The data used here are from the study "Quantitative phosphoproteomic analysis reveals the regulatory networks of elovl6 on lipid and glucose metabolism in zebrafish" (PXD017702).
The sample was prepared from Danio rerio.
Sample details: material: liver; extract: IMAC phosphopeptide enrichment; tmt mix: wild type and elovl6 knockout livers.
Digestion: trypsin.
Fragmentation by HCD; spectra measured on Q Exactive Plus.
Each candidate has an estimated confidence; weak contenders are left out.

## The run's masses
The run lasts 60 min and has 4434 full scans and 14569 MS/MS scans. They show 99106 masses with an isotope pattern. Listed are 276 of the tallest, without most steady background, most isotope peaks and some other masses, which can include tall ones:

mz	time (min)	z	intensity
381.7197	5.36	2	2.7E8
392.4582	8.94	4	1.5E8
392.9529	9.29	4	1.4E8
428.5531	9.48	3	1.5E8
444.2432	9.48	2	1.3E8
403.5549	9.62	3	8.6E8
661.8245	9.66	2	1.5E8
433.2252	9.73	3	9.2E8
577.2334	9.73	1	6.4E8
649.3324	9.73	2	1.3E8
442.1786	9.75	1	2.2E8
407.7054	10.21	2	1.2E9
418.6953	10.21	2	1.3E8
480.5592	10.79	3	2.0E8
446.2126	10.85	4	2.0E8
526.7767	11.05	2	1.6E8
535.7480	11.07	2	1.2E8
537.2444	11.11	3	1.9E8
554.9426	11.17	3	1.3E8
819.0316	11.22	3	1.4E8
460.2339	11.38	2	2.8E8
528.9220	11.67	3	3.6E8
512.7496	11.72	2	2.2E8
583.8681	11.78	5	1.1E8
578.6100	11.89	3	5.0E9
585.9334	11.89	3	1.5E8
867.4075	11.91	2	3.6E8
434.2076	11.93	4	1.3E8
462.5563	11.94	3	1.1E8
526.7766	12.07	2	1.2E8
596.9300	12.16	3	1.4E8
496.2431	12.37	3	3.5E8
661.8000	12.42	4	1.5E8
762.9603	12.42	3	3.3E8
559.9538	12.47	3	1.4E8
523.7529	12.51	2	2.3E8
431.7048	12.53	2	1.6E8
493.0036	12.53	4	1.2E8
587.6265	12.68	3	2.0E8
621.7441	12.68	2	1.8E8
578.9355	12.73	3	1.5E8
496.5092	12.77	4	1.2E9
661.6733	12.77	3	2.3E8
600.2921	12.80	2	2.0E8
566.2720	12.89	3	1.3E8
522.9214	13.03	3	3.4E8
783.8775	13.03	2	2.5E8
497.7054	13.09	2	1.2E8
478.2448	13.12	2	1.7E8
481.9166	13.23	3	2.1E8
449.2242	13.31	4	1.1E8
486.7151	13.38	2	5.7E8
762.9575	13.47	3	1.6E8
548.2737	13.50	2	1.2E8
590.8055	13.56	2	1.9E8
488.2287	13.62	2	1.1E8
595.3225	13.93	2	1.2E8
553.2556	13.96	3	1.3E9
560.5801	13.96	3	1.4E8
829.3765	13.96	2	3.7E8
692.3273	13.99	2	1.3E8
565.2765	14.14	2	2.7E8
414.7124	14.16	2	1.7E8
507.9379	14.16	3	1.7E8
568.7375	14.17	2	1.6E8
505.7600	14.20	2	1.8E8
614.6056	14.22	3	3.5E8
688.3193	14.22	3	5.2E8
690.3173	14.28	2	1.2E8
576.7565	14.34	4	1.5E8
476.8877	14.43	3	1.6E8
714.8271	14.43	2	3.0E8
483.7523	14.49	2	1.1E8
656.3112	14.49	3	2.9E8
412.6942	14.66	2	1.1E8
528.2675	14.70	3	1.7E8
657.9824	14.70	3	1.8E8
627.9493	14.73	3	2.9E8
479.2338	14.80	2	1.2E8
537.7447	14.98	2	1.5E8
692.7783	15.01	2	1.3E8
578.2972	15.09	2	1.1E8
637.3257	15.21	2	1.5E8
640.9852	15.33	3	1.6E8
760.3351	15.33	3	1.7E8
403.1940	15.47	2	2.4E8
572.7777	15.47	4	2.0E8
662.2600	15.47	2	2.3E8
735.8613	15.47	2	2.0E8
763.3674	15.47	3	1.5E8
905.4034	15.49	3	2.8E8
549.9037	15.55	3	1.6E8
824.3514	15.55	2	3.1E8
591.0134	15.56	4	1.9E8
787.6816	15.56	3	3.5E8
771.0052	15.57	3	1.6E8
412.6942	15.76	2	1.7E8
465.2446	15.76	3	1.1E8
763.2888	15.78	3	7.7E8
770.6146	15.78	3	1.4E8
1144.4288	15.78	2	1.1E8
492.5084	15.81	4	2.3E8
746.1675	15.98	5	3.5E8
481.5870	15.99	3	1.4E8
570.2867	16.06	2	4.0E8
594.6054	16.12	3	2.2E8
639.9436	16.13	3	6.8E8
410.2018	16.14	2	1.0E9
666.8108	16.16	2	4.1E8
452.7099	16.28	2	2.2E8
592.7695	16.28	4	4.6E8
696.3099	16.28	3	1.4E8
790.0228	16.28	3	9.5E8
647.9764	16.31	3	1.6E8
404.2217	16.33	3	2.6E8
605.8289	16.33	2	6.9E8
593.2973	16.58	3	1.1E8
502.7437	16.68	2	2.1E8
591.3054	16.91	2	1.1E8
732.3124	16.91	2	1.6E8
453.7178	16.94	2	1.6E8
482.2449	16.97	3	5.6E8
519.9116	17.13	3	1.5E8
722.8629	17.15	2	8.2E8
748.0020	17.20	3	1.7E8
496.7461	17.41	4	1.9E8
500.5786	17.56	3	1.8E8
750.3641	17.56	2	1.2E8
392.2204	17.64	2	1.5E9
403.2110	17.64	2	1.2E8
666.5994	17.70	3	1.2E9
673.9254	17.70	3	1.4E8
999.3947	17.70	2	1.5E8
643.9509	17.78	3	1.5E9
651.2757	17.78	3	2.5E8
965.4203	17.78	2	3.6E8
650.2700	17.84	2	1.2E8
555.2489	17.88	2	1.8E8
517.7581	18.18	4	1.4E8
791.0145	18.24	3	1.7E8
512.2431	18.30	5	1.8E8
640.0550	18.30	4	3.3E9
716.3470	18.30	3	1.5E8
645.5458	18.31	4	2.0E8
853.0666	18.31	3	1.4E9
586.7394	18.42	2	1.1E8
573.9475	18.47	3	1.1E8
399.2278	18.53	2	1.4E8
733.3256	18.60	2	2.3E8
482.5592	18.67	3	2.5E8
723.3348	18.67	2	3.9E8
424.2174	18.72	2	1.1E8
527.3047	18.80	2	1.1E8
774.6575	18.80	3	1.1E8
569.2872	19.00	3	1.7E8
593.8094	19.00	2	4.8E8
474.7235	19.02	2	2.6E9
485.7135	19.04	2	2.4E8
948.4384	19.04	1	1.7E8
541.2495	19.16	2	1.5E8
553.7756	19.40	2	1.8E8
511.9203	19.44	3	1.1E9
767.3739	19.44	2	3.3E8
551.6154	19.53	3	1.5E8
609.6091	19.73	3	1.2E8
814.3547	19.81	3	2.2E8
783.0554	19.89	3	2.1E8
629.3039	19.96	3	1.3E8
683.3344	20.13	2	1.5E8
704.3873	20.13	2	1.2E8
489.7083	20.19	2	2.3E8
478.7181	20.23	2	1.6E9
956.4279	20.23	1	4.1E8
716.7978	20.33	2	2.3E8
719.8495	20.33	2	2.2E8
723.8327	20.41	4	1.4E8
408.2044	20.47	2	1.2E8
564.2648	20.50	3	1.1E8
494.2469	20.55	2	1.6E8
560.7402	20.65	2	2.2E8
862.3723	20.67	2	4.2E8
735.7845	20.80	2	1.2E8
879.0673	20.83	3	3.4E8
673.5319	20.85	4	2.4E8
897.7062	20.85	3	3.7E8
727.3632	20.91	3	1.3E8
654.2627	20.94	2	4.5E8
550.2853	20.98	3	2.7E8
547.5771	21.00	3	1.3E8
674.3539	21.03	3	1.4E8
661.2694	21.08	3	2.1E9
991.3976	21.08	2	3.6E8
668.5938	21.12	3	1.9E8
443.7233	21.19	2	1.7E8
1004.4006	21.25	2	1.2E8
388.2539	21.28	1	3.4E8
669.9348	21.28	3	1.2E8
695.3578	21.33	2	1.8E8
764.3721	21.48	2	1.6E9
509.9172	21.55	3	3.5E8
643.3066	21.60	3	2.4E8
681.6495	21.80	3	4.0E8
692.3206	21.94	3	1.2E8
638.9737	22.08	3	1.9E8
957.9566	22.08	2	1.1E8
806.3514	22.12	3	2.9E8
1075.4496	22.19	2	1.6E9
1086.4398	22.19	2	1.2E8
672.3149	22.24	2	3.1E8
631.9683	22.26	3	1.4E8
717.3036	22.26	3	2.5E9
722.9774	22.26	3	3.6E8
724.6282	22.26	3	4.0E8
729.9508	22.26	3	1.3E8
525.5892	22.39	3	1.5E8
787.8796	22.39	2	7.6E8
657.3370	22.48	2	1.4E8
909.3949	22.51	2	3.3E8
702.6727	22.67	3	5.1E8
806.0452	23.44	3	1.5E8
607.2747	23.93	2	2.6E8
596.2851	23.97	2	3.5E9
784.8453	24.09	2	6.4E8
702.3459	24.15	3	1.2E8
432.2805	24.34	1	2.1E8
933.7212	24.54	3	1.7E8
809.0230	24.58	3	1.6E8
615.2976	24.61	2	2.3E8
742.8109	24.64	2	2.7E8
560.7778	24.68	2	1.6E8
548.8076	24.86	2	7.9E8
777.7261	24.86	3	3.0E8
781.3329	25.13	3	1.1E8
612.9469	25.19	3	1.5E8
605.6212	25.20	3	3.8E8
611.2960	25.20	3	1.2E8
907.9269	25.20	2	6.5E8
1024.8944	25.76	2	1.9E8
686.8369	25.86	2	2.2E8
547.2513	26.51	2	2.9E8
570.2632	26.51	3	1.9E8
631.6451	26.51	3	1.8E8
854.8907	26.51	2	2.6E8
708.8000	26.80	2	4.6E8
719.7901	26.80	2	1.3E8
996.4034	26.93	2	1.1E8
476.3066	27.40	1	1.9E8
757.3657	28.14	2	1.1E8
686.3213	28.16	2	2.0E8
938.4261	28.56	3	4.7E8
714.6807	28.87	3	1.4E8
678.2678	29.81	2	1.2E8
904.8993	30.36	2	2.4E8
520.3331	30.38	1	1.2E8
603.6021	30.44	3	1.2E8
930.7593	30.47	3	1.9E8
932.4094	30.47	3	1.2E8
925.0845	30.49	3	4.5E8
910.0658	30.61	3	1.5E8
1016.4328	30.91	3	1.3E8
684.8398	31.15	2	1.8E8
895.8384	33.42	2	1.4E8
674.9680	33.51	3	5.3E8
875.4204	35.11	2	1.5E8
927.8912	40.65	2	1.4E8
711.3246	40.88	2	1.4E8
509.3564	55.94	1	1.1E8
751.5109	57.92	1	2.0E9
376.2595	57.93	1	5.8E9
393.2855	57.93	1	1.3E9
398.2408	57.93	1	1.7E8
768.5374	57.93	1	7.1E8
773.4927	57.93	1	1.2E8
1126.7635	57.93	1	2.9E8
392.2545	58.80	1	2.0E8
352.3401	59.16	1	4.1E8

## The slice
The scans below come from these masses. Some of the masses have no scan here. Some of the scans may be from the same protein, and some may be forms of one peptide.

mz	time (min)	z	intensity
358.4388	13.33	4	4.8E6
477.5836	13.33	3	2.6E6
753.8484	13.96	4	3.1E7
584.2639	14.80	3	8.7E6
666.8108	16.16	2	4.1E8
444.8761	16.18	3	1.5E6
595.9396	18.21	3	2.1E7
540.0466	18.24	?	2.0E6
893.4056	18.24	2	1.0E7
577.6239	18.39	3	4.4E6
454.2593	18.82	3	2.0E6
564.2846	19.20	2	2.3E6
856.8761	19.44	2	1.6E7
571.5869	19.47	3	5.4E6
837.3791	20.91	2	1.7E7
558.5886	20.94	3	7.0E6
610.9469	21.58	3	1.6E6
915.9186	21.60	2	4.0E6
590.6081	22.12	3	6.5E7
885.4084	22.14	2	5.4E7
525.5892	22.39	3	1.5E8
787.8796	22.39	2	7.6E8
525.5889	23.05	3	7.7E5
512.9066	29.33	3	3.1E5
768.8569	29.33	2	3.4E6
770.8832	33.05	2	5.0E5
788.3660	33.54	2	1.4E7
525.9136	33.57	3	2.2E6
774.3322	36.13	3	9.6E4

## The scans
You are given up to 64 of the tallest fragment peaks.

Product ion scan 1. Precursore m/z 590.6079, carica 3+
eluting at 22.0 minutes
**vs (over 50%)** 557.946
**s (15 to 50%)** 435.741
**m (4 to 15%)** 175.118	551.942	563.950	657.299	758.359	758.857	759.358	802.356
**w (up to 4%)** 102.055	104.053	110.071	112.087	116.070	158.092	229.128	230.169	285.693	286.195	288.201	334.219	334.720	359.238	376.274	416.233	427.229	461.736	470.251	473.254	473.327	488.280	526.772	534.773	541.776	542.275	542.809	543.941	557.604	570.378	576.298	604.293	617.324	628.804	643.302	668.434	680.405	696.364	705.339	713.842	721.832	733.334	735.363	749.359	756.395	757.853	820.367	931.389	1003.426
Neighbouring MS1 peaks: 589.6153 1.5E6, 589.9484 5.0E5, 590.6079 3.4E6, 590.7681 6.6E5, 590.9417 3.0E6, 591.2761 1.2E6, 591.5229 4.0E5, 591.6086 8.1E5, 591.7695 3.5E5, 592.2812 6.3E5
Fragment matches: 175.118 is y1, 359.238 is y3, 488.280 is y4, 617.324 is y5, 435.741 is y7(2+), 416.233 is b2, 473.254 is b3, 604.293 is b4, 733.334 is b5, 158.092 is y1-17, 229.128 is y2-17, 756.395 is y6-17, 427.229 is y7-17(2+), 470.251 is y8-98(2+), 534.773 is y9-98(2+), 628.804 is y11-98(2+), 802.356 is b6-98, 657.299 is b10-98(2+), 713.842 is b11-98(2+), 749.359 is b12-98(2+), 576.298 is a4, 705.339 is a5, 557.946 is prec-98(3+), 696.364 is int. PREEIA, 102.055 is immonium E, 104.053 is immonium M, 112.087 is immonium R-17, 230.169 is tag ion
Hits:
- (tmt)-GEGMES(ph)PREEIAR: 0.99

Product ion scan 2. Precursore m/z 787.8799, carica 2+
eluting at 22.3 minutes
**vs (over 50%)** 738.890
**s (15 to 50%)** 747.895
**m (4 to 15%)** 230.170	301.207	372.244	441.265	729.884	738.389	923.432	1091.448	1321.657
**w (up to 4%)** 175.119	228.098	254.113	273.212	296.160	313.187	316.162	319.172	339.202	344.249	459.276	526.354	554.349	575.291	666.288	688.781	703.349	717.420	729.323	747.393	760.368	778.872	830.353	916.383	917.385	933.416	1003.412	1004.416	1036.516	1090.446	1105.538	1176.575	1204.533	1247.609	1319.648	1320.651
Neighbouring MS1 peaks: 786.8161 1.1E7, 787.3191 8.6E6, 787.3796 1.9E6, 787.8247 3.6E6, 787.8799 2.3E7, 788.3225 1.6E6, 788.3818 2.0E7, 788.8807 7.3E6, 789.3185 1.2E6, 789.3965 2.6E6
Fragment matches: 175.119 is y1, 575.291 is y6, 703.349 is y8, 760.368 is y9, 923.432 is y10, 1036.516 is y11, 301.207 is b1, 372.244 is b2, 316.162 is y3-17, 1105.538 is y12-98, 1176.575 is y13-98, 441.265 is b3-98, 554.349 is b4-98, 273.212 is a1, 344.249 is a2, 738.890 is prec-98(2+), 778.872 is prec-18(2+), 230.170 is tag ion
Hits:
- (tmt)-AAS(ph)IYGGAGGQGTR: 0.99

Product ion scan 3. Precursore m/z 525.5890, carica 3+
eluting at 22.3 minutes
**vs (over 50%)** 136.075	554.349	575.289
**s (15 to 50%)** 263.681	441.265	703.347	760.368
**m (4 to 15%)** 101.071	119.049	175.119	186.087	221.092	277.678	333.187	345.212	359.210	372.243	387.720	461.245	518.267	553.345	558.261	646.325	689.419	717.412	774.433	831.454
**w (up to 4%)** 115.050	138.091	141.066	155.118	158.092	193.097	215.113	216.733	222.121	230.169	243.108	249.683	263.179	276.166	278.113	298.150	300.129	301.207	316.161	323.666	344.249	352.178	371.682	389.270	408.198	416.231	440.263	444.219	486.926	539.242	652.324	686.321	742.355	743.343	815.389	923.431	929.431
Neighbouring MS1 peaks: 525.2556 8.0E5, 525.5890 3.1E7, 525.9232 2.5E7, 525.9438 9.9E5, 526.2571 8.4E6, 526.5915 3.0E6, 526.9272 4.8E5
Same neutral mass as scan 2, at another charge and at about the same time. The peaks in common include scan 2's b1, b2, y1, y6, y8, y9 and y10.
Fragment matches: 175.119 is y1, 276.166 is y2, 333.187 is y3, 461.245 is y4, 518.267 is y5, 575.289 is y6, 646.325 is y7, 323.666 is y7(2+), 703.347 is y8, 352.178 is y8(2+), 760.368 is y9, 923.431 is y10, 301.207 is b1, 372.243 is b2, 539.242 is b3, 652.324 is b4, 815.389 is b5, 929.431 is b7, 158.092 is y1-17, 316.161 is y3-17, 444.219 is y4-17, 222.121 is y4-18(2+), 558.261 is y6-17, 686.321 is y8-17, 742.355 is y9-18, 743.343 is y9-17, 371.682 is y9-18(2+), 441.265 is b3-98, 554.349 is b4-98, 717.412 is b5-98, 774.433 is b6-98, 831.454 is b7-98, 344.249 is a2, 115.050 is int. GG, 186.087 is int. GQ, 193.097 is int. YG-28, 221.092 is int. YG, 243.108 is int. GGQ, 278.113 is int. YGG, 300.129 is int. GGQG, 101.071 is immonium Q, 136.075 is immonium Y, 230.169 is tag ion
Hits:
- (tmt)-AAS(ph)IYGGAGGQGTR: 0.99

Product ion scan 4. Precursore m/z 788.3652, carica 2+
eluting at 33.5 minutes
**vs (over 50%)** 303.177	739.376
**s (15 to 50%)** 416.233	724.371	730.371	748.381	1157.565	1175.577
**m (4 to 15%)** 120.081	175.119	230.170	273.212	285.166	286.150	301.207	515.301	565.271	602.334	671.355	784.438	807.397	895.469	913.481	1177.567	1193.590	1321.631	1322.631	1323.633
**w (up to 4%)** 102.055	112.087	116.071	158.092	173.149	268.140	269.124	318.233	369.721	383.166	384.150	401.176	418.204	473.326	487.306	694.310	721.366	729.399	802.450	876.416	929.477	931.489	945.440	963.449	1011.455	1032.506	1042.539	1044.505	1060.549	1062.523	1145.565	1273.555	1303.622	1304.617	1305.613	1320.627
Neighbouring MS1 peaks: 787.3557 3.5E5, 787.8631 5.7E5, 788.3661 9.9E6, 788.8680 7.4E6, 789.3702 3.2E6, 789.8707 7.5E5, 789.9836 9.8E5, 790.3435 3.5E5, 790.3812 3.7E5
Fragment matches: 175.119 is y1, 303.177 is y2, 418.204 is y3, 565.271 is y4, 694.310 is y5, 807.397 is y6, 301.207 is b1, 416.233 is b2, 515.301 is b3, 602.334 is b4, 1011.455 is b7, 1273.555 is b9, 158.092 is y1-17, 285.166 is y2-18, 286.150 is y2-17, 401.176 is y3-17, 876.416 is y7-98, 963.449 is y8-98, 1062.523 is y9-98, 671.355 is b5-98, 784.438 is b6-98, 913.481 is b7-98, 1060.549 is b8-98, 1175.577 is b9-98, 273.212 is a1, 487.306 is a3, 739.376 is prec-98(2+), 102.055 is immonium E, 112.087 is immonium R-17, 120.081 is immonium F, 230.170 is tag ion
Hits:
- (tmt)-ADVSS(ph)LEFDQR: 0.99

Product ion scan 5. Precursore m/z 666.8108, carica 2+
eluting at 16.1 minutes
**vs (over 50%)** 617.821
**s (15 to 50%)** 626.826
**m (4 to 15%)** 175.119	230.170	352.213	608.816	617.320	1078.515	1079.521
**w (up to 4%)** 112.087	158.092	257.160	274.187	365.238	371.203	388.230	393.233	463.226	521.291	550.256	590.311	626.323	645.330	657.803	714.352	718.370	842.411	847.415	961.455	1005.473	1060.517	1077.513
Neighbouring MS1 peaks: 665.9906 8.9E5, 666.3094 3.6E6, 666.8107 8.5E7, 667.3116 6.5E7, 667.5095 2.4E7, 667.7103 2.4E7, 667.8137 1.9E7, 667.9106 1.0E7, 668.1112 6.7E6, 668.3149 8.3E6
Fragment matches: 175.119 is y1, 274.187 is y2, 388.230 is y3, 645.330 is y5, 393.233 is b1, 521.291 is b2, 158.092 is y1-17, 257.160 is y2-17, 371.203 is y3-17, 714.352 is y6-98, 842.411 is y7-98, 590.311 is b3-98, 718.370 is b4-98, 847.415 is b5-98, 961.455 is b6-98, 1060.517 is b7-98, 365.238 is a1, 617.821 is prec-98(2+), 657.803 is prec-18(2+), 112.087 is immonium R-17, 230.170 is tag ion
Hits:
- (tmt)-YQS(ph)QENVR: 0.99

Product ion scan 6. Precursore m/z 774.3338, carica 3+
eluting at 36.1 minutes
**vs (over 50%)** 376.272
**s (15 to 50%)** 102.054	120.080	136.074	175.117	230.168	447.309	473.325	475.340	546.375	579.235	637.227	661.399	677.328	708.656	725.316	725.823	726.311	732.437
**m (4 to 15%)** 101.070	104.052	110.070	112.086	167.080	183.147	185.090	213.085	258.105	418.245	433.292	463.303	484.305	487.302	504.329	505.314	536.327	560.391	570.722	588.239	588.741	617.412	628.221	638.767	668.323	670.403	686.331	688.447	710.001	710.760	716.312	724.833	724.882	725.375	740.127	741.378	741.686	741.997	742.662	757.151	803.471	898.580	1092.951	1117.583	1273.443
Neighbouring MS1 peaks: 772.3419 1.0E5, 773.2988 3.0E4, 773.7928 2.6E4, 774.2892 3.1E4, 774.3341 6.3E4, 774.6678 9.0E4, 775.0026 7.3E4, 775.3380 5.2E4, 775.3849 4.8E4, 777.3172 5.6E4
Fragment matches: 376.272 is y1, 475.340 is y2, 546.375 is y3, 661.399 is y4, 732.437 is y5, 803.471 is y6, 418.245 is b2, 1273.443 is b9-98, 258.105 is int. AAD, 101.070 is immonium Q, 102.054 is immonium E, 120.080 is immonium F, 230.168 is tag ion
Hits:
- (tmt)-STS(ph)S(ph)C(cam)QSEDFAADAVK(tmt): 0.45
- (tmt)-STSS(ph)C(cam)QS(ph)EDFAADAVK(tmt): 0.25
- (tmt)-STS(ph)SC(cam)QS(ph)EDFAADAVK(tmt): 0.25

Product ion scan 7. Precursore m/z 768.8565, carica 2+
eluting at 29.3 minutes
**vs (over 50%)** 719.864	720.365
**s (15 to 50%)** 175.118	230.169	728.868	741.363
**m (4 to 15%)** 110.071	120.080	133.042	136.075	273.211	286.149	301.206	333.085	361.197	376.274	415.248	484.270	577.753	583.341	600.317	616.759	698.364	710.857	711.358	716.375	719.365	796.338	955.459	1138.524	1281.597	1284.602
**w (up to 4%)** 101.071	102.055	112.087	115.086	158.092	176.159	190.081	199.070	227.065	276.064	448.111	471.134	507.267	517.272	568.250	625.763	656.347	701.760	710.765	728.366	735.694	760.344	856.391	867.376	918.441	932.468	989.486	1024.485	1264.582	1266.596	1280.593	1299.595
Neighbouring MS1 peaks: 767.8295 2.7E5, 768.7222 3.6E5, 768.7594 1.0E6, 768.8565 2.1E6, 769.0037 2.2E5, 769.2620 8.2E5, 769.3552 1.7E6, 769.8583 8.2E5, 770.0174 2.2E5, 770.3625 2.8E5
Fragment matches: 175.118 is y1, 507.267 is y4, 741.363 is y6, 856.391 is y7, 955.459 is y8, 301.206 is b1, 415.248 is b2, 796.338 is b5, 867.376 is b6, 158.092 is y1-17, 286.149 is y2-17, 1024.485 is y9-98, 1138.524 is y10-98, 484.270 is b3-98, 583.341 is b4-98, 698.364 is b5-98, 932.468 is b7-98, 989.486 is b8-98, 273.211 is a1, 719.864 is prec-98(2+), 760.344 is prec-17(2+), 101.071 is immonium Q, 112.087 is immonium R-17, 120.080 is immonium F, 136.075 is immonium Y, 230.169 is tag ion, 720.365 is prec-98(2+) M+1
Hits:
- (tmt)-ANS(ph)VDAYGFQR: 0.99

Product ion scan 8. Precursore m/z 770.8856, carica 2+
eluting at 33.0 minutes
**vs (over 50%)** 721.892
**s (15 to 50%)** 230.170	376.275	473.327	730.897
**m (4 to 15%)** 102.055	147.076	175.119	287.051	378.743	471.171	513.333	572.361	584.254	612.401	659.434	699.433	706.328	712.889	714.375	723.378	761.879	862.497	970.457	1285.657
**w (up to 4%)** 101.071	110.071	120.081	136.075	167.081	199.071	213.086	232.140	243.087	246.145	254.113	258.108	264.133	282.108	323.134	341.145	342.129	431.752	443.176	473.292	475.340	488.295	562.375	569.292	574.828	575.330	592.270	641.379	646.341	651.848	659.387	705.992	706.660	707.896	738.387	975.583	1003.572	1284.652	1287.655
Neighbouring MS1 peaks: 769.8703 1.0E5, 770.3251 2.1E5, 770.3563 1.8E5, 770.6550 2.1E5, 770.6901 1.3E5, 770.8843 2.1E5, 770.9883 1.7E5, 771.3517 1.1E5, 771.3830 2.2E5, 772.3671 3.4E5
Fragment matches: no ion series assigned
Hits: no peptide assigned

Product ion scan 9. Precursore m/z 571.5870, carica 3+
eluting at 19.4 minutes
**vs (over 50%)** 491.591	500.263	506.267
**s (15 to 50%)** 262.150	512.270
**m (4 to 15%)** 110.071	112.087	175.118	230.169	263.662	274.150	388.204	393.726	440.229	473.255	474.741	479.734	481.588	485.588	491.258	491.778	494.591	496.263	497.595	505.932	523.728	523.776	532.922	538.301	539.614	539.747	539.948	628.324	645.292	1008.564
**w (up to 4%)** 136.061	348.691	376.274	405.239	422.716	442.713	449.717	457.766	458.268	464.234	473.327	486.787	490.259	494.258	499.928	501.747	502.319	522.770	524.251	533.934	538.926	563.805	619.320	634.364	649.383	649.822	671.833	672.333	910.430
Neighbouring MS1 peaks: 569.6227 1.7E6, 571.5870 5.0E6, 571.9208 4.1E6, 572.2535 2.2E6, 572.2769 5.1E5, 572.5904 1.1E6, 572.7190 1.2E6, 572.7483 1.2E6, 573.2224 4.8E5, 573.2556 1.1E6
Fragment matches: 175.118 is y1, 262.150 is y2, 274.150 is y4(2+), 388.204 is y6(2+), 645.292 is y5-17, 422.716 is y7-98(2+), 522.770 is y9-98(2+), 473.255 is b3-98, 538.926 is prec-98(3+), 112.087 is immonium R-17, 230.169 is tag ion
Hits:
- (tmt)-S(ph)SSVTS(ph)IDRESR: 0.25
- (tmt)-SSS(ph)VTS(ph)IDRESR: 0.25
- (tmt)-SS(ph)SVTS(ph)IDRESR: 0.20
- (tmt)-SSSVT(ph)S(ph)IDRESR: 0.10

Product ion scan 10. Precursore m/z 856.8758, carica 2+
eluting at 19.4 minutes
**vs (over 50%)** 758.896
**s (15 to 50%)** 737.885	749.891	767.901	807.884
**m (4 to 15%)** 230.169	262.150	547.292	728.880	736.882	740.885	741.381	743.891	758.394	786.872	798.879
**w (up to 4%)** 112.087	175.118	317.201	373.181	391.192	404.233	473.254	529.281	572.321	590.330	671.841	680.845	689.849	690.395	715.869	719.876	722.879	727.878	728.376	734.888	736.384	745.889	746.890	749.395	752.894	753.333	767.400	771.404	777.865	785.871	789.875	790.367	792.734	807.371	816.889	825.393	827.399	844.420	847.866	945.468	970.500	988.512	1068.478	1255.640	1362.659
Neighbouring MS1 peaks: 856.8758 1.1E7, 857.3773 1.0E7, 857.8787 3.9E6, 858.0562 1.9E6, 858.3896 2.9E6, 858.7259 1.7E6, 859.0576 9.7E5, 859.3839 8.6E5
Fragment matches: 175.118 is y1, 262.150 is y2, 391.192 is y3, 547.292 is y4, 317.201 is b1, 404.233 is b2, 373.181 is y3-18, 529.281 is y4-18, 844.420 is y7-98, 945.468 is y8-98, 473.254 is b3-98, 572.321 is b4-98, 753.333 is b5-18, 1068.478 is b8-98, 807.884 is prec-98(2+), 847.866 is prec-18(2+), 112.087 is immonium R-17, 230.169 is tag ion
Hits:
- (tmt)-SSS(ph)VTS(ph)IDRESR: 0.60
- (tmt)-SSS(ph)VT(ph)SIDRESR: 0.25
- (tmt)-SSSVT(ph)S(ph)IDRESR: 0.10

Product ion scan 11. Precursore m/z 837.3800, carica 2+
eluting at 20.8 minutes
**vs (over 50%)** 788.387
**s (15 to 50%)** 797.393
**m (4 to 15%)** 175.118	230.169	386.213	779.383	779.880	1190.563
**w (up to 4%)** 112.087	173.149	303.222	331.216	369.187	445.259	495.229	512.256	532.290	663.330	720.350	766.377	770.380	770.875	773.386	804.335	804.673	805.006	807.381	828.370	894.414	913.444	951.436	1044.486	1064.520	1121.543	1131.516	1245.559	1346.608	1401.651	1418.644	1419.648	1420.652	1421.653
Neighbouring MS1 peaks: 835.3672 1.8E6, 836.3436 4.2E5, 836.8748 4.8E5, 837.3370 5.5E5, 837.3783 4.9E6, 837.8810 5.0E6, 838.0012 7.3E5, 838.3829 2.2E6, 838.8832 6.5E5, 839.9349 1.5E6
Fragment matches: 175.118 is y1, 386.213 is y3, 331.216 is b1, 445.259 is b2, 532.290 is b3, 663.330 is b4, 720.350 is b5, 807.381 is b6, 894.414 is b7, 951.436 is b8, 1064.520 is b9, 1121.543 is b10, 369.187 is y3-17, 512.256 is y5-98, 913.444 is y10-98, 1044.486 is y11-98, 1131.516 is y12-98, 1245.559 is y13-98, 1190.563 is b11-98, 1401.651 is b13-98, 303.222 is a1, 779.383 is a6, 788.387 is prec-98(2+), 828.370 is prec-18(2+), 112.087 is immonium R-17, 230.169 is tag ion
Hits:
- (tmt)-TNSMGSSGLGS(ph)PNR: 0.99

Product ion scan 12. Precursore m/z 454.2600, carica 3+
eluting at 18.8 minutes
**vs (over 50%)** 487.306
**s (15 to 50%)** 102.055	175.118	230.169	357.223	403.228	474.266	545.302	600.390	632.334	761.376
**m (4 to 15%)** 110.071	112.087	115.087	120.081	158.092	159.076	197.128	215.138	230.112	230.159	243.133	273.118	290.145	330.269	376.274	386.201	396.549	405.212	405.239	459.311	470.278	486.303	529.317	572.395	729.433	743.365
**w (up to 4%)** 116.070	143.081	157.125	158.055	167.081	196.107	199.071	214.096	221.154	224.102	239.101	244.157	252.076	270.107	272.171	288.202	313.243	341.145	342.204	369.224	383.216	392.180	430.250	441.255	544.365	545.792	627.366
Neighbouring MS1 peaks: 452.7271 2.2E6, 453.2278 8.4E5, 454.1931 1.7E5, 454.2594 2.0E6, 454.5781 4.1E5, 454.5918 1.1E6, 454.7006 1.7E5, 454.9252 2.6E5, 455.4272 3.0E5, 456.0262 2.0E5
Fragment matches: 175.118 is y1, 290.145 is y2, 403.228 is y3, 474.266 is y4, 545.302 is y5, 632.334 is y6, 761.376 is y7, 487.306 is b2, 244.157 is b2(2+), 600.390 is b3, 729.433 is b4, 158.092 is y1-17, 273.118 is y2-17, 386.201 is y3-17, 743.365 is y7-18, 470.278 is b2-17, 330.269 is a1, 459.311 is a2, 572.395 is a3, 115.087 is int. AA-28, 143.081 is int. AA, 159.076 is int. SA, 215.138 is int. EI-28, 230.112 is int. SAA, 243.133 is int. EI, 102.055 is immonium E, 112.087 is immonium R-17, 230.169 is tag ion
Hits:
- K(tmt)EIESAALDR: 0.80
- (tmt)-KEIESAALDR: 0.15

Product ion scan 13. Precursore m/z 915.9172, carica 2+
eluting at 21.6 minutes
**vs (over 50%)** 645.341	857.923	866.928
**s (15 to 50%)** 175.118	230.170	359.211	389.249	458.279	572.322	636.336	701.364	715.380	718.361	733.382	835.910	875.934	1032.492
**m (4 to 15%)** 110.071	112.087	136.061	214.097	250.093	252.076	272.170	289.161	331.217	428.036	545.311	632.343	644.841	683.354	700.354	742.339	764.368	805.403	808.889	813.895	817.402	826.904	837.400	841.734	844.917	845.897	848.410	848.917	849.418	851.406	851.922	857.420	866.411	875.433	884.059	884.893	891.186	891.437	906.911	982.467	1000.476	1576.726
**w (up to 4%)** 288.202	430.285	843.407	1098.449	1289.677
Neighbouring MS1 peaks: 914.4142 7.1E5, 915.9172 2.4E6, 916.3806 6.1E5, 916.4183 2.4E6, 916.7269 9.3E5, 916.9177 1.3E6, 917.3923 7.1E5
Fragment matches: 175.118 is y1, 288.202 is y2, 389.249 is y3, 733.382 is y6, 848.410 is y7, 1032.492 is y9, 359.211 is b1, 458.279 is b2, 545.311 is b3, 632.343 is b4, 1098.449 is b8, 701.364 is b5-98, 1000.476 is b8-98, 331.217 is a1, 430.285 is a2, 866.928 is prec-98(2+), 906.911 is prec-18(2+), 112.087 is immonium R-17, 230.170 is tag ion
Hits:
- (tmt)-EVSSS(ph)PSDQTDTIR: 0.98

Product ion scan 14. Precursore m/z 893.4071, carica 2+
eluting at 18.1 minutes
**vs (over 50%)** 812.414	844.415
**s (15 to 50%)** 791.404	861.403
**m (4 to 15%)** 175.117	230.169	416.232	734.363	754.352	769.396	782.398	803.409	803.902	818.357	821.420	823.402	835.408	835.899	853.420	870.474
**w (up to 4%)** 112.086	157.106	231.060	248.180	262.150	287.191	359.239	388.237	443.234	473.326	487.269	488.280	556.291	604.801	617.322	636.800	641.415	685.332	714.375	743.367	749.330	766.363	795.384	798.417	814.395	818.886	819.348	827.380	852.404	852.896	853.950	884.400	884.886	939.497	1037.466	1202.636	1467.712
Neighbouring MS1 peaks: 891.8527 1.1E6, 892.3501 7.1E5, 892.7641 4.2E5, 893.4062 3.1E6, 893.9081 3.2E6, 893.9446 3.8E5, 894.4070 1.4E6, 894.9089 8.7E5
Relative to scan 1, this peptide measures about 16.00 Da heavier. The peaks in common include that scan's b2, y1, y3, y4 and y5. Moved by the same mass: that scan's b5 to 749.330.
Fragment matches: 175.117 is y1, 359.239 is y3, 488.280 is y4, 617.322 is y5, 870.474 is y7, 1037.466 is y8, 287.191 is b1, 416.232 is b2, 749.330 is b5, 157.106 is y1-18, 939.497 is y8-98, 636.800 is y11-98(2+), 556.291 is b4-64, 685.332 is b5-64, 818.357 is b6-98, 388.237 is a2, 844.415 is prec-98(2+), 861.403 is prec-64(2+), 884.400 is prec-18(2+), 884.886 is prec-17(2+), 112.086 is immonium R-17, 230.169 is tag ion
Hits:
- (tmt)-GEGM(ox)ES(ph)PREEIAR: 0.99

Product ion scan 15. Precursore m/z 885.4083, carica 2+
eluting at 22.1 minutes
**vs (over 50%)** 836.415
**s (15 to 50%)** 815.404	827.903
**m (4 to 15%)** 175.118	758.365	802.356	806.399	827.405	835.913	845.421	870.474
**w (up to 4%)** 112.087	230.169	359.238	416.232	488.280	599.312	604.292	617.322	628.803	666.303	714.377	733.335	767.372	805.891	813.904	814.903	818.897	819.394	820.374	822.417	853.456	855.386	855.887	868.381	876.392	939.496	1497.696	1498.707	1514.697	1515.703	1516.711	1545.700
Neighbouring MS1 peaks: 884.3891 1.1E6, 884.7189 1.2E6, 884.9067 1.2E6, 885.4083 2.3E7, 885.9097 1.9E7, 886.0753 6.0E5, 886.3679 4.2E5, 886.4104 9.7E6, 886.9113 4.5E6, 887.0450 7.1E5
The same neutral mass as scan 1, at another charge and at about the same time. The peaks in common include that scan's b2, b4, b5, y1, y3, y4 and y5.
Fragment matches: 175.118 is y1, 359.238 is y3, 488.280 is y4, 617.322 is y5, 870.474 is y7, 416.232 is b2, 604.292 is b4, 733.335 is b5, 599.312 is y5-18, 853.456 is y7-17, 939.496 is y8-98, 628.803 is y11-98(2+), 802.356 is b6-98, 836.415 is prec-98(2+), 876.392 is prec-18(2+), 112.087 is immonium R-17, 230.169 is tag ion
Hits:
- (tmt)-GEGMES(ph)PREEIAR: 0.99

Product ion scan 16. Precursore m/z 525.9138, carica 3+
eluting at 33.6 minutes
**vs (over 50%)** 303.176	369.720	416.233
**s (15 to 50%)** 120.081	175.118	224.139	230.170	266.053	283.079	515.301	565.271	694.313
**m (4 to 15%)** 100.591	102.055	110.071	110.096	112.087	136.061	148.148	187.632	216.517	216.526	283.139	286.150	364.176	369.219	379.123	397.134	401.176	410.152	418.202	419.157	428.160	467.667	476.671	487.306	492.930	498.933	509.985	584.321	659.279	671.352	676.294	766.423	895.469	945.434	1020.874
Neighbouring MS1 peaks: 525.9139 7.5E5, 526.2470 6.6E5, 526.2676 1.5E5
The same neutral mass as scan 4, at another charge and at about the same time. A modification may sit on another residue here, which would move the fragments between the two sites. Shared peaks include that scan's b2, b3, y1, y2, y3, y4 and y5.
Fragment matches: 175.118 is y1, 303.176 is y2, 418.202 is y3, 565.271 is y4, 283.139 is y4(2+), 694.313 is y5, 416.233 is b2, 515.301 is b3, 286.150 is y2-17, 401.176 is y3-17, 584.321 is b4-98, 671.352 is b5-98, 487.306 is a3, 102.055 is immonium E, 112.087 is immonium R-17, 120.081 is immonium F, 230.170 is tag ion
Hits:
- (tmt)-ADVS(ph)SLEFDQR: 0.55
- (tmt)-ADVSS(ph)LEFDQR: 0.45

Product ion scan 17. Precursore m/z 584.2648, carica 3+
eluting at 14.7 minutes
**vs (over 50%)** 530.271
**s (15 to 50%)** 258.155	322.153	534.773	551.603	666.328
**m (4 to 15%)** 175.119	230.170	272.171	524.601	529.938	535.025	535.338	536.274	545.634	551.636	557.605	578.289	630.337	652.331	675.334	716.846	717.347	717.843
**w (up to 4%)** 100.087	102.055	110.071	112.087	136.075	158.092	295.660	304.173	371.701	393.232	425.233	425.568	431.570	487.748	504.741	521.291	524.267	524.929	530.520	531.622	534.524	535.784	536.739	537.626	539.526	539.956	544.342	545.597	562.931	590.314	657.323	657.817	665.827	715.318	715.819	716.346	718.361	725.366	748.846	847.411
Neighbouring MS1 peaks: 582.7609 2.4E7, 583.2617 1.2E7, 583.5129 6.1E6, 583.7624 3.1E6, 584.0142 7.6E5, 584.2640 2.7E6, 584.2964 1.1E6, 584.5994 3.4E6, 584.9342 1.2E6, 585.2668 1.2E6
Compared with scan 5, the neutral mass is about 418.17 Da heavier. The peaks in common include that scan's b1, b2 and y1.
Fragment matches: 175.119 is y1, 322.153 is y2, 393.232 is b1, 521.291 is b2, 715.318 is b9(2+), 158.092 is y1-17, 258.155 is y2-64, 590.314 is b3-98, 847.411 is b5-98, 666.328 is b9-98(2+), 551.603 is prec-98(3+), 562.931 is prec-64(3+), 102.055 is immonium E, 112.087 is immonium R-17, 136.075 is immonium Y, 230.170 is tag ion, 715.819 is b9(2+) M+1
Hits:
- (tmt)-YQS(ph)QENVRDM(ox)R: 0.99

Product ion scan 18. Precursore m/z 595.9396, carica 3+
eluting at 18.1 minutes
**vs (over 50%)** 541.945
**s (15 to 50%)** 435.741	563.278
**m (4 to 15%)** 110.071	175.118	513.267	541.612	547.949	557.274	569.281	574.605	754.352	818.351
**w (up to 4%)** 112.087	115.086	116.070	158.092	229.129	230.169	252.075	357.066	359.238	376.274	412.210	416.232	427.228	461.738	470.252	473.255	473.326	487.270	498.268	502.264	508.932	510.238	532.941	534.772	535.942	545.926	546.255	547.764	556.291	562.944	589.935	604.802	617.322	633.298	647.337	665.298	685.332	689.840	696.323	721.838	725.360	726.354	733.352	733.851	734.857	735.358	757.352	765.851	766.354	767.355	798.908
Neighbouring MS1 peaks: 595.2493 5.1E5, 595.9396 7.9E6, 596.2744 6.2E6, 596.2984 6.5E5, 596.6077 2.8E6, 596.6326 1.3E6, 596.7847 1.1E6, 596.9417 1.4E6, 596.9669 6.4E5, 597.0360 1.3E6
Same neutral mass as scan 14, at another charge and at about the same time. The peaks in common include scan 14's b2, y1, y3 and y5.
Fragment matches: 175.118 is y1, 359.238 is y3, 617.322 is y5, 435.741 is y7(2+), 416.232 is b2, 473.255 is b3, 158.092 is y1-17, 229.129 is y2-17, 427.228 is y7-17(2+), 470.252 is y8-98(2+), 510.238 is y8-18(2+), 534.772 is y9-98(2+), 556.291 is b4-64, 685.332 is b5-64, 818.351 is b6-98, 665.298 is b10-98(2+), 721.838 is b11-98(2+), 757.352 is b12-98(2+), 563.278 is prec-98(3+), 574.605 is prec-64(3+), 589.935 is prec-18(3+), 112.087 is immonium R-17, 230.169 is tag ion
Hits:
- (tmt)-GEGM(ox)ES(ph)PREEIAR: 0.99

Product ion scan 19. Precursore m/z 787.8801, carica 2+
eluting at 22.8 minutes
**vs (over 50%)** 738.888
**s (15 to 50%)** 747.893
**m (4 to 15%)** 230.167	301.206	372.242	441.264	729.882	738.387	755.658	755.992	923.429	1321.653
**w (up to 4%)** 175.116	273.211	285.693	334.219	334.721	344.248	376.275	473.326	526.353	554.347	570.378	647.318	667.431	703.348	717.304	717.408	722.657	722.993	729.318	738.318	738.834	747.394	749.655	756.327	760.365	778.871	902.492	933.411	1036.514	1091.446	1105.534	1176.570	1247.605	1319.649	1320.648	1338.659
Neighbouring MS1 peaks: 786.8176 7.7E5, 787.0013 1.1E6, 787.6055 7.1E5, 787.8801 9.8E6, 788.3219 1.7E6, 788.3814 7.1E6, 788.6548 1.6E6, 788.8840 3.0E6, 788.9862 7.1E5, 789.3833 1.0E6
The same precursor as scan 2. Shared peaks include that scan's b1, b2, y1, y8, y9, y10 and y11.
Fragment matches: 175.116 is y1, 703.348 is y8, 760.365 is y9, 923.429 is y10, 1036.514 is y11, 301.206 is b1, 372.242 is b2, 1105.534 is y12-98, 1176.570 is y13-98, 441.264 is b3-98, 554.347 is b4-98, 717.408 is b5-98, 902.492 is b8-98, 273.211 is a1, 344.248 is a2, 738.888 is prec-98(2+), 778.871 is prec-18(2+), 230.167 is tag ion
Hits:
- (tmt)-AAS(ph)IYGGAGGQGTR: 0.99

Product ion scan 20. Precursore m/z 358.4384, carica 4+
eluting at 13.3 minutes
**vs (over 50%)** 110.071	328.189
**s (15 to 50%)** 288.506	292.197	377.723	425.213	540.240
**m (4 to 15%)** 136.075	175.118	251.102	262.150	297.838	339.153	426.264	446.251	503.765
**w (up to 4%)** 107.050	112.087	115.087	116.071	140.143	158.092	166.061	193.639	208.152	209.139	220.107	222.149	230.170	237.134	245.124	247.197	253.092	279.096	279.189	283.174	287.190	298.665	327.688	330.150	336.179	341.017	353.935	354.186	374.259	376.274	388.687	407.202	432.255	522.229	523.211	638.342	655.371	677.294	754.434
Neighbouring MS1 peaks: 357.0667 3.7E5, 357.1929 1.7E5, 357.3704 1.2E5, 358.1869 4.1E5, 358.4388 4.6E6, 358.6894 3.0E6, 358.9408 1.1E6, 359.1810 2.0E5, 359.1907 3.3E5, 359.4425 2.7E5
Fragment matches: 175.118 is y1, 262.150 is y2, 425.213 is y3, 540.240 is y4, 677.294 is y5, 339.153 is y5(2+), 388.687 is y6(2+), 330.150 is y8(3+), 193.639 is b1(2+), 222.149 is b2(2+), 655.371 is b4, 328.189 is b4(2+), 754.434 is b5, 377.723 is b5(2+), 446.251 is b6(2+), 297.838 is b6(3+), 503.765 is b7(2+), 336.179 is b7(3+), 158.092 is y1-17, 245.124 is y2-17, 407.202 is y3-18, 522.229 is y4-18, 523.211 is y4-17, 426.264 is b2-17, 638.342 is b4-17, 353.935 is prec-18(4+), 209.139 is int. VH-28, 237.134 is int. VH, 251.102 is int. YS, 253.092 is int. HD, 279.096 is int. DY, 110.071 is immonium H, 112.087 is immonium R-17, 136.075 is immonium Y, 230.170 is tag ion, 354.186 is prec-18(4+) M+1
Hits:
- (tmt)-RGPDVHDYSR: 0.99

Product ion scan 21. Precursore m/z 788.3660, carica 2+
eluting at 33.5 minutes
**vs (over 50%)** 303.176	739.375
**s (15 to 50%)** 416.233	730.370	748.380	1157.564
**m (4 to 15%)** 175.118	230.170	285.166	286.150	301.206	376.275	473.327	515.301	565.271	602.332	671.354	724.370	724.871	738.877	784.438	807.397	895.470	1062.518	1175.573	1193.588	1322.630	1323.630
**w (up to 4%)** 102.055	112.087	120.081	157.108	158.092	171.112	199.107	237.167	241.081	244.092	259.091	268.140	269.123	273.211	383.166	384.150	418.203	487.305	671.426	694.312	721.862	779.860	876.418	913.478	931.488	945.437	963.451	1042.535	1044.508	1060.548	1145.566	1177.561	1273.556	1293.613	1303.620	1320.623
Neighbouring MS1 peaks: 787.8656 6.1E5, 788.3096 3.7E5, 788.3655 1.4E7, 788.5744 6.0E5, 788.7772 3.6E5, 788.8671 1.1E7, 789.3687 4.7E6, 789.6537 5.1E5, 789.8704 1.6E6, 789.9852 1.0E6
Same precursor as scan 4 and at about the same time. The peaks in common include scan 4's b4, b9, y1, y2, y3, y4, y5 and y6.
Fragment matches: 175.118 is y1, 303.176 is y2, 418.203 is y3, 565.271 is y4, 694.312 is y5, 807.397 is y6, 301.206 is b1, 416.233 is b2, 515.301 is b3, 602.332 is b4, 1273.556 is b9, 157.108 is y1-18, 158.092 is y1-17, 285.166 is y2-18, 286.150 is y2-17, 876.418 is y7-98, 963.451 is y8-98, 1062.518 is y9-98, 671.354 is b5-98, 784.438 is b6-98, 913.478 is b7-98, 1060.548 is b8-98, 1175.573 is b9-98, 273.211 is a1, 487.305 is a3, 739.375 is prec-98(2+), 244.092 is int. DQ, 102.055 is immonium E, 112.087 is immonium R-17, 120.081 is immonium F, 230.170 is tag ion
Hits:
- (tmt)-ADVSS(ph)LEFDQR: 0.99

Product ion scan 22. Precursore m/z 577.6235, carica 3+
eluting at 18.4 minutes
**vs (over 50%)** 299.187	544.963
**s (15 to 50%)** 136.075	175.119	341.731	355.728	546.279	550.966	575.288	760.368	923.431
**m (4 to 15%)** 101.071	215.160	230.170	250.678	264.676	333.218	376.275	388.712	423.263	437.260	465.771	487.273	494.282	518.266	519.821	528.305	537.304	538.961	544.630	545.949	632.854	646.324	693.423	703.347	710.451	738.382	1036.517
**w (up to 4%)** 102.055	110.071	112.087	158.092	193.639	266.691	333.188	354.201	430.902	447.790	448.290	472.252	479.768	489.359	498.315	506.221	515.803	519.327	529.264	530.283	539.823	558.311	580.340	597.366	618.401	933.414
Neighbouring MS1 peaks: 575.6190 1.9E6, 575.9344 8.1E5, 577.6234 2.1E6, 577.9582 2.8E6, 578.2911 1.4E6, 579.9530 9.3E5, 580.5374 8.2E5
Against scan 19, the neutral mass is about 156.10 Da heavier. Recurring here: that scan's y1, y8, y9, y10 and y11.
Fragment matches: 175.119 is y1, 333.188 is y3, 518.266 is y5, 575.288 is y6, 646.324 is y7, 703.347 is y8, 760.368 is y9, 923.431 is y10, 1036.517 is y11, 193.639 is b1(2+), 264.676 is b3(2+), 158.092 is y1-17, 597.366 is b4-98, 299.187 is b4-98(2+), 710.451 is b5-98, 355.728 is b5-98(2+), 437.260 is b6-98(2+), 465.771 is b7-98(2+), 494.282 is b8-98(2+), 558.311 is b10-98(2+), 544.963 is prec-98(3+), 101.071 is immonium Q, 112.087 is immonium R-17, 136.075 is immonium Y, 230.170 is tag ion
Hits:
- (tmt)-RAAS(ph)IYGGAGGQGTR: 0.99

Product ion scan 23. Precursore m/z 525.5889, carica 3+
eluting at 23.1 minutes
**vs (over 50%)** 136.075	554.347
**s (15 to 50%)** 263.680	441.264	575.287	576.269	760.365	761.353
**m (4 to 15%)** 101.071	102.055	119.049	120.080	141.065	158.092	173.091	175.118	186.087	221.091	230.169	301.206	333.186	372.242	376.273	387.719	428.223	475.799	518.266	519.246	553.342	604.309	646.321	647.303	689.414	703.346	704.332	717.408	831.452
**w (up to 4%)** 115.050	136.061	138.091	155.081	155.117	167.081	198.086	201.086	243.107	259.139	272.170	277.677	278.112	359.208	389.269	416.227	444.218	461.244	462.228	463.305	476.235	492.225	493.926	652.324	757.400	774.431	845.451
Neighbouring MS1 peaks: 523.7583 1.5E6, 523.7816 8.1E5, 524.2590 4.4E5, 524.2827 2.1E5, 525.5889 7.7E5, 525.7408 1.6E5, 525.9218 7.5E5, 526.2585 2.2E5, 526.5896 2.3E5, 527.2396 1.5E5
Same precursor as scan 3. Recurring here: scan 3's y1, y3, y4, y5, y6, y7, y8 and y9.
Fragment matches: 175.118 is y1, 333.186 is y3, 461.244 is y4, 518.266 is y5, 575.287 is y6, 646.321 is y7, 703.346 is y8, 760.365 is y9, 301.206 is b1, 372.242 is b2, 652.324 is b4, 158.092 is y1-17, 259.139 is y2-17, 444.218 is y4-17, 441.264 is b3-98, 554.347 is b4-98, 717.408 is b5-98, 774.431 is b6-98, 831.452 is b7-98, 115.050 is int. GG, 186.087 is int. GQ, 221.091 is int. YG, 243.107 is int. GGQ, 278.112 is int. YGG, 101.071 is immonium Q, 136.075 is immonium Y, 230.169 is tag ion
Hits:
- (tmt)-AAS(ph)IYGGAGGQGTR: 0.99

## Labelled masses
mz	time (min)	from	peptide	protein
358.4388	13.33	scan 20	(tmt)-RGPDVHDYSR	krt18 (or a close relative)
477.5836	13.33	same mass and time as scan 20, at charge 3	(tmt)-RGPDVHDYSR	krt18 (or a close relative)
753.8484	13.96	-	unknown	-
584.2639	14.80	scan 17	(tmt)-YQS(ph)QENVRDM(ox)R	plekha6
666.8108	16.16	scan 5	(tmt)-YQS(ph)QENVR	plekha6
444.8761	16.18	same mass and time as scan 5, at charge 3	(tmt)-YQS(ph)QENVR	plekha6
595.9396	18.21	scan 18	(tmt)-GEGM(ox)ES(ph)PREEIAR	plekha6
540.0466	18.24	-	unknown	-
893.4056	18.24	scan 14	(tmt)-GEGM(ox)ES(ph)PREEIAR	plekha6
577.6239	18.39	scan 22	(tmt)-RAAS(ph)IYGGAGGQGTR	krt18 (or a close relative)
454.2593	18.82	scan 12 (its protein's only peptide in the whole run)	K(tmt)EIESAALDR (site uncertain)	wbp4 (rests on one peptide)
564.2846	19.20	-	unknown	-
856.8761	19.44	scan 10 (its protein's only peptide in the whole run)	(tmt)-SSS(ph)VTS(ph)IDRESR (site uncertain)	stxbp5b (rests on one peptide)
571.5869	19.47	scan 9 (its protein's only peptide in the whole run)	(tmt)-S(ph)SSVTS(ph)IDRESR (site uncertain)	stxbp5b (rests on one peptide)
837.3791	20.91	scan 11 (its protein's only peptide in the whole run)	(tmt)-TNSMGSSGLGS(ph)PNR	cnot2 (rests on one peptide)
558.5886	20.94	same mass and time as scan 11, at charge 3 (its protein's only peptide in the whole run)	(tmt)-TNSMGSSGLGS(ph)PNR	cnot2 (rests on one peptide)
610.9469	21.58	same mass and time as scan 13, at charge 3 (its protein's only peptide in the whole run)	(tmt)-EVSSS(ph)PSDQTDTIR	si:ch73-61d6.3 (rests on one peptide)
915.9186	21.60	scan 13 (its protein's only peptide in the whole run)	(tmt)-EVSSS(ph)PSDQTDTIR	si:ch73-61d6.3 (rests on one peptide)
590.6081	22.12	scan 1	(tmt)-GEGMES(ph)PREEIAR	plekha6
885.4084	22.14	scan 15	(tmt)-GEGMES(ph)PREEIAR	plekha6
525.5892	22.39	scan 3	(tmt)-AAS(ph)IYGGAGGQGTR	krt18 (or a close relative)
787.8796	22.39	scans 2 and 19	(tmt)-AAS(ph)IYGGAGGQGTR	krt18 (or a close relative)
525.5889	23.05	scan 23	(tmt)-AAS(ph)IYGGAGGQGTR	krt18 (or a close relative)
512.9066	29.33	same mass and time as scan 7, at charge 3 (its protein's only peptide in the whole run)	(tmt)-ANS(ph)VDAYGFQR	grtp1a (rests on one peptide)
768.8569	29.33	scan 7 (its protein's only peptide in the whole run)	(tmt)-ANS(ph)VDAYGFQR	grtp1a (rests on one peptide)
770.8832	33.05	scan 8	unknown	-
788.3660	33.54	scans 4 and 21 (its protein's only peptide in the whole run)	(tmt)-ADVSS(ph)LEFDQR	asgr1a (rests on one peptide)
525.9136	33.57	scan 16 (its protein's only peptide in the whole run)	(tmt)-ADVS(ph)SLEFDQR (site uncertain)	asgr1a (rests on one peptide)
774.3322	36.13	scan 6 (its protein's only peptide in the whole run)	(tmt)-STS(ph)S(ph)C(cam)QSEDFAADAVK(tmt) (site uncertain)	Pleckstrin homology domain-containing family G member 3 isoform X1 (A0AC58HQ60) (rests on one peptide)

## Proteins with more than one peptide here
- Scans 1, 5, 14, 15, 17 and 18: 3 peptides of Pleckstrin homology domain-containing family A member 6 isoform X1 (plekha6, A0AC58GSS8). These scans cover residues 335-345 and 1025-1037 of its 1177 residues.
- Scans 2, 3, 19, 20, 22 and 23: 3 peptides of Keratin, type I cytoskeletal 18 (krt18, Q7ZTS4). These scans cover residues 33-47 and 123-132 of its 431 residues.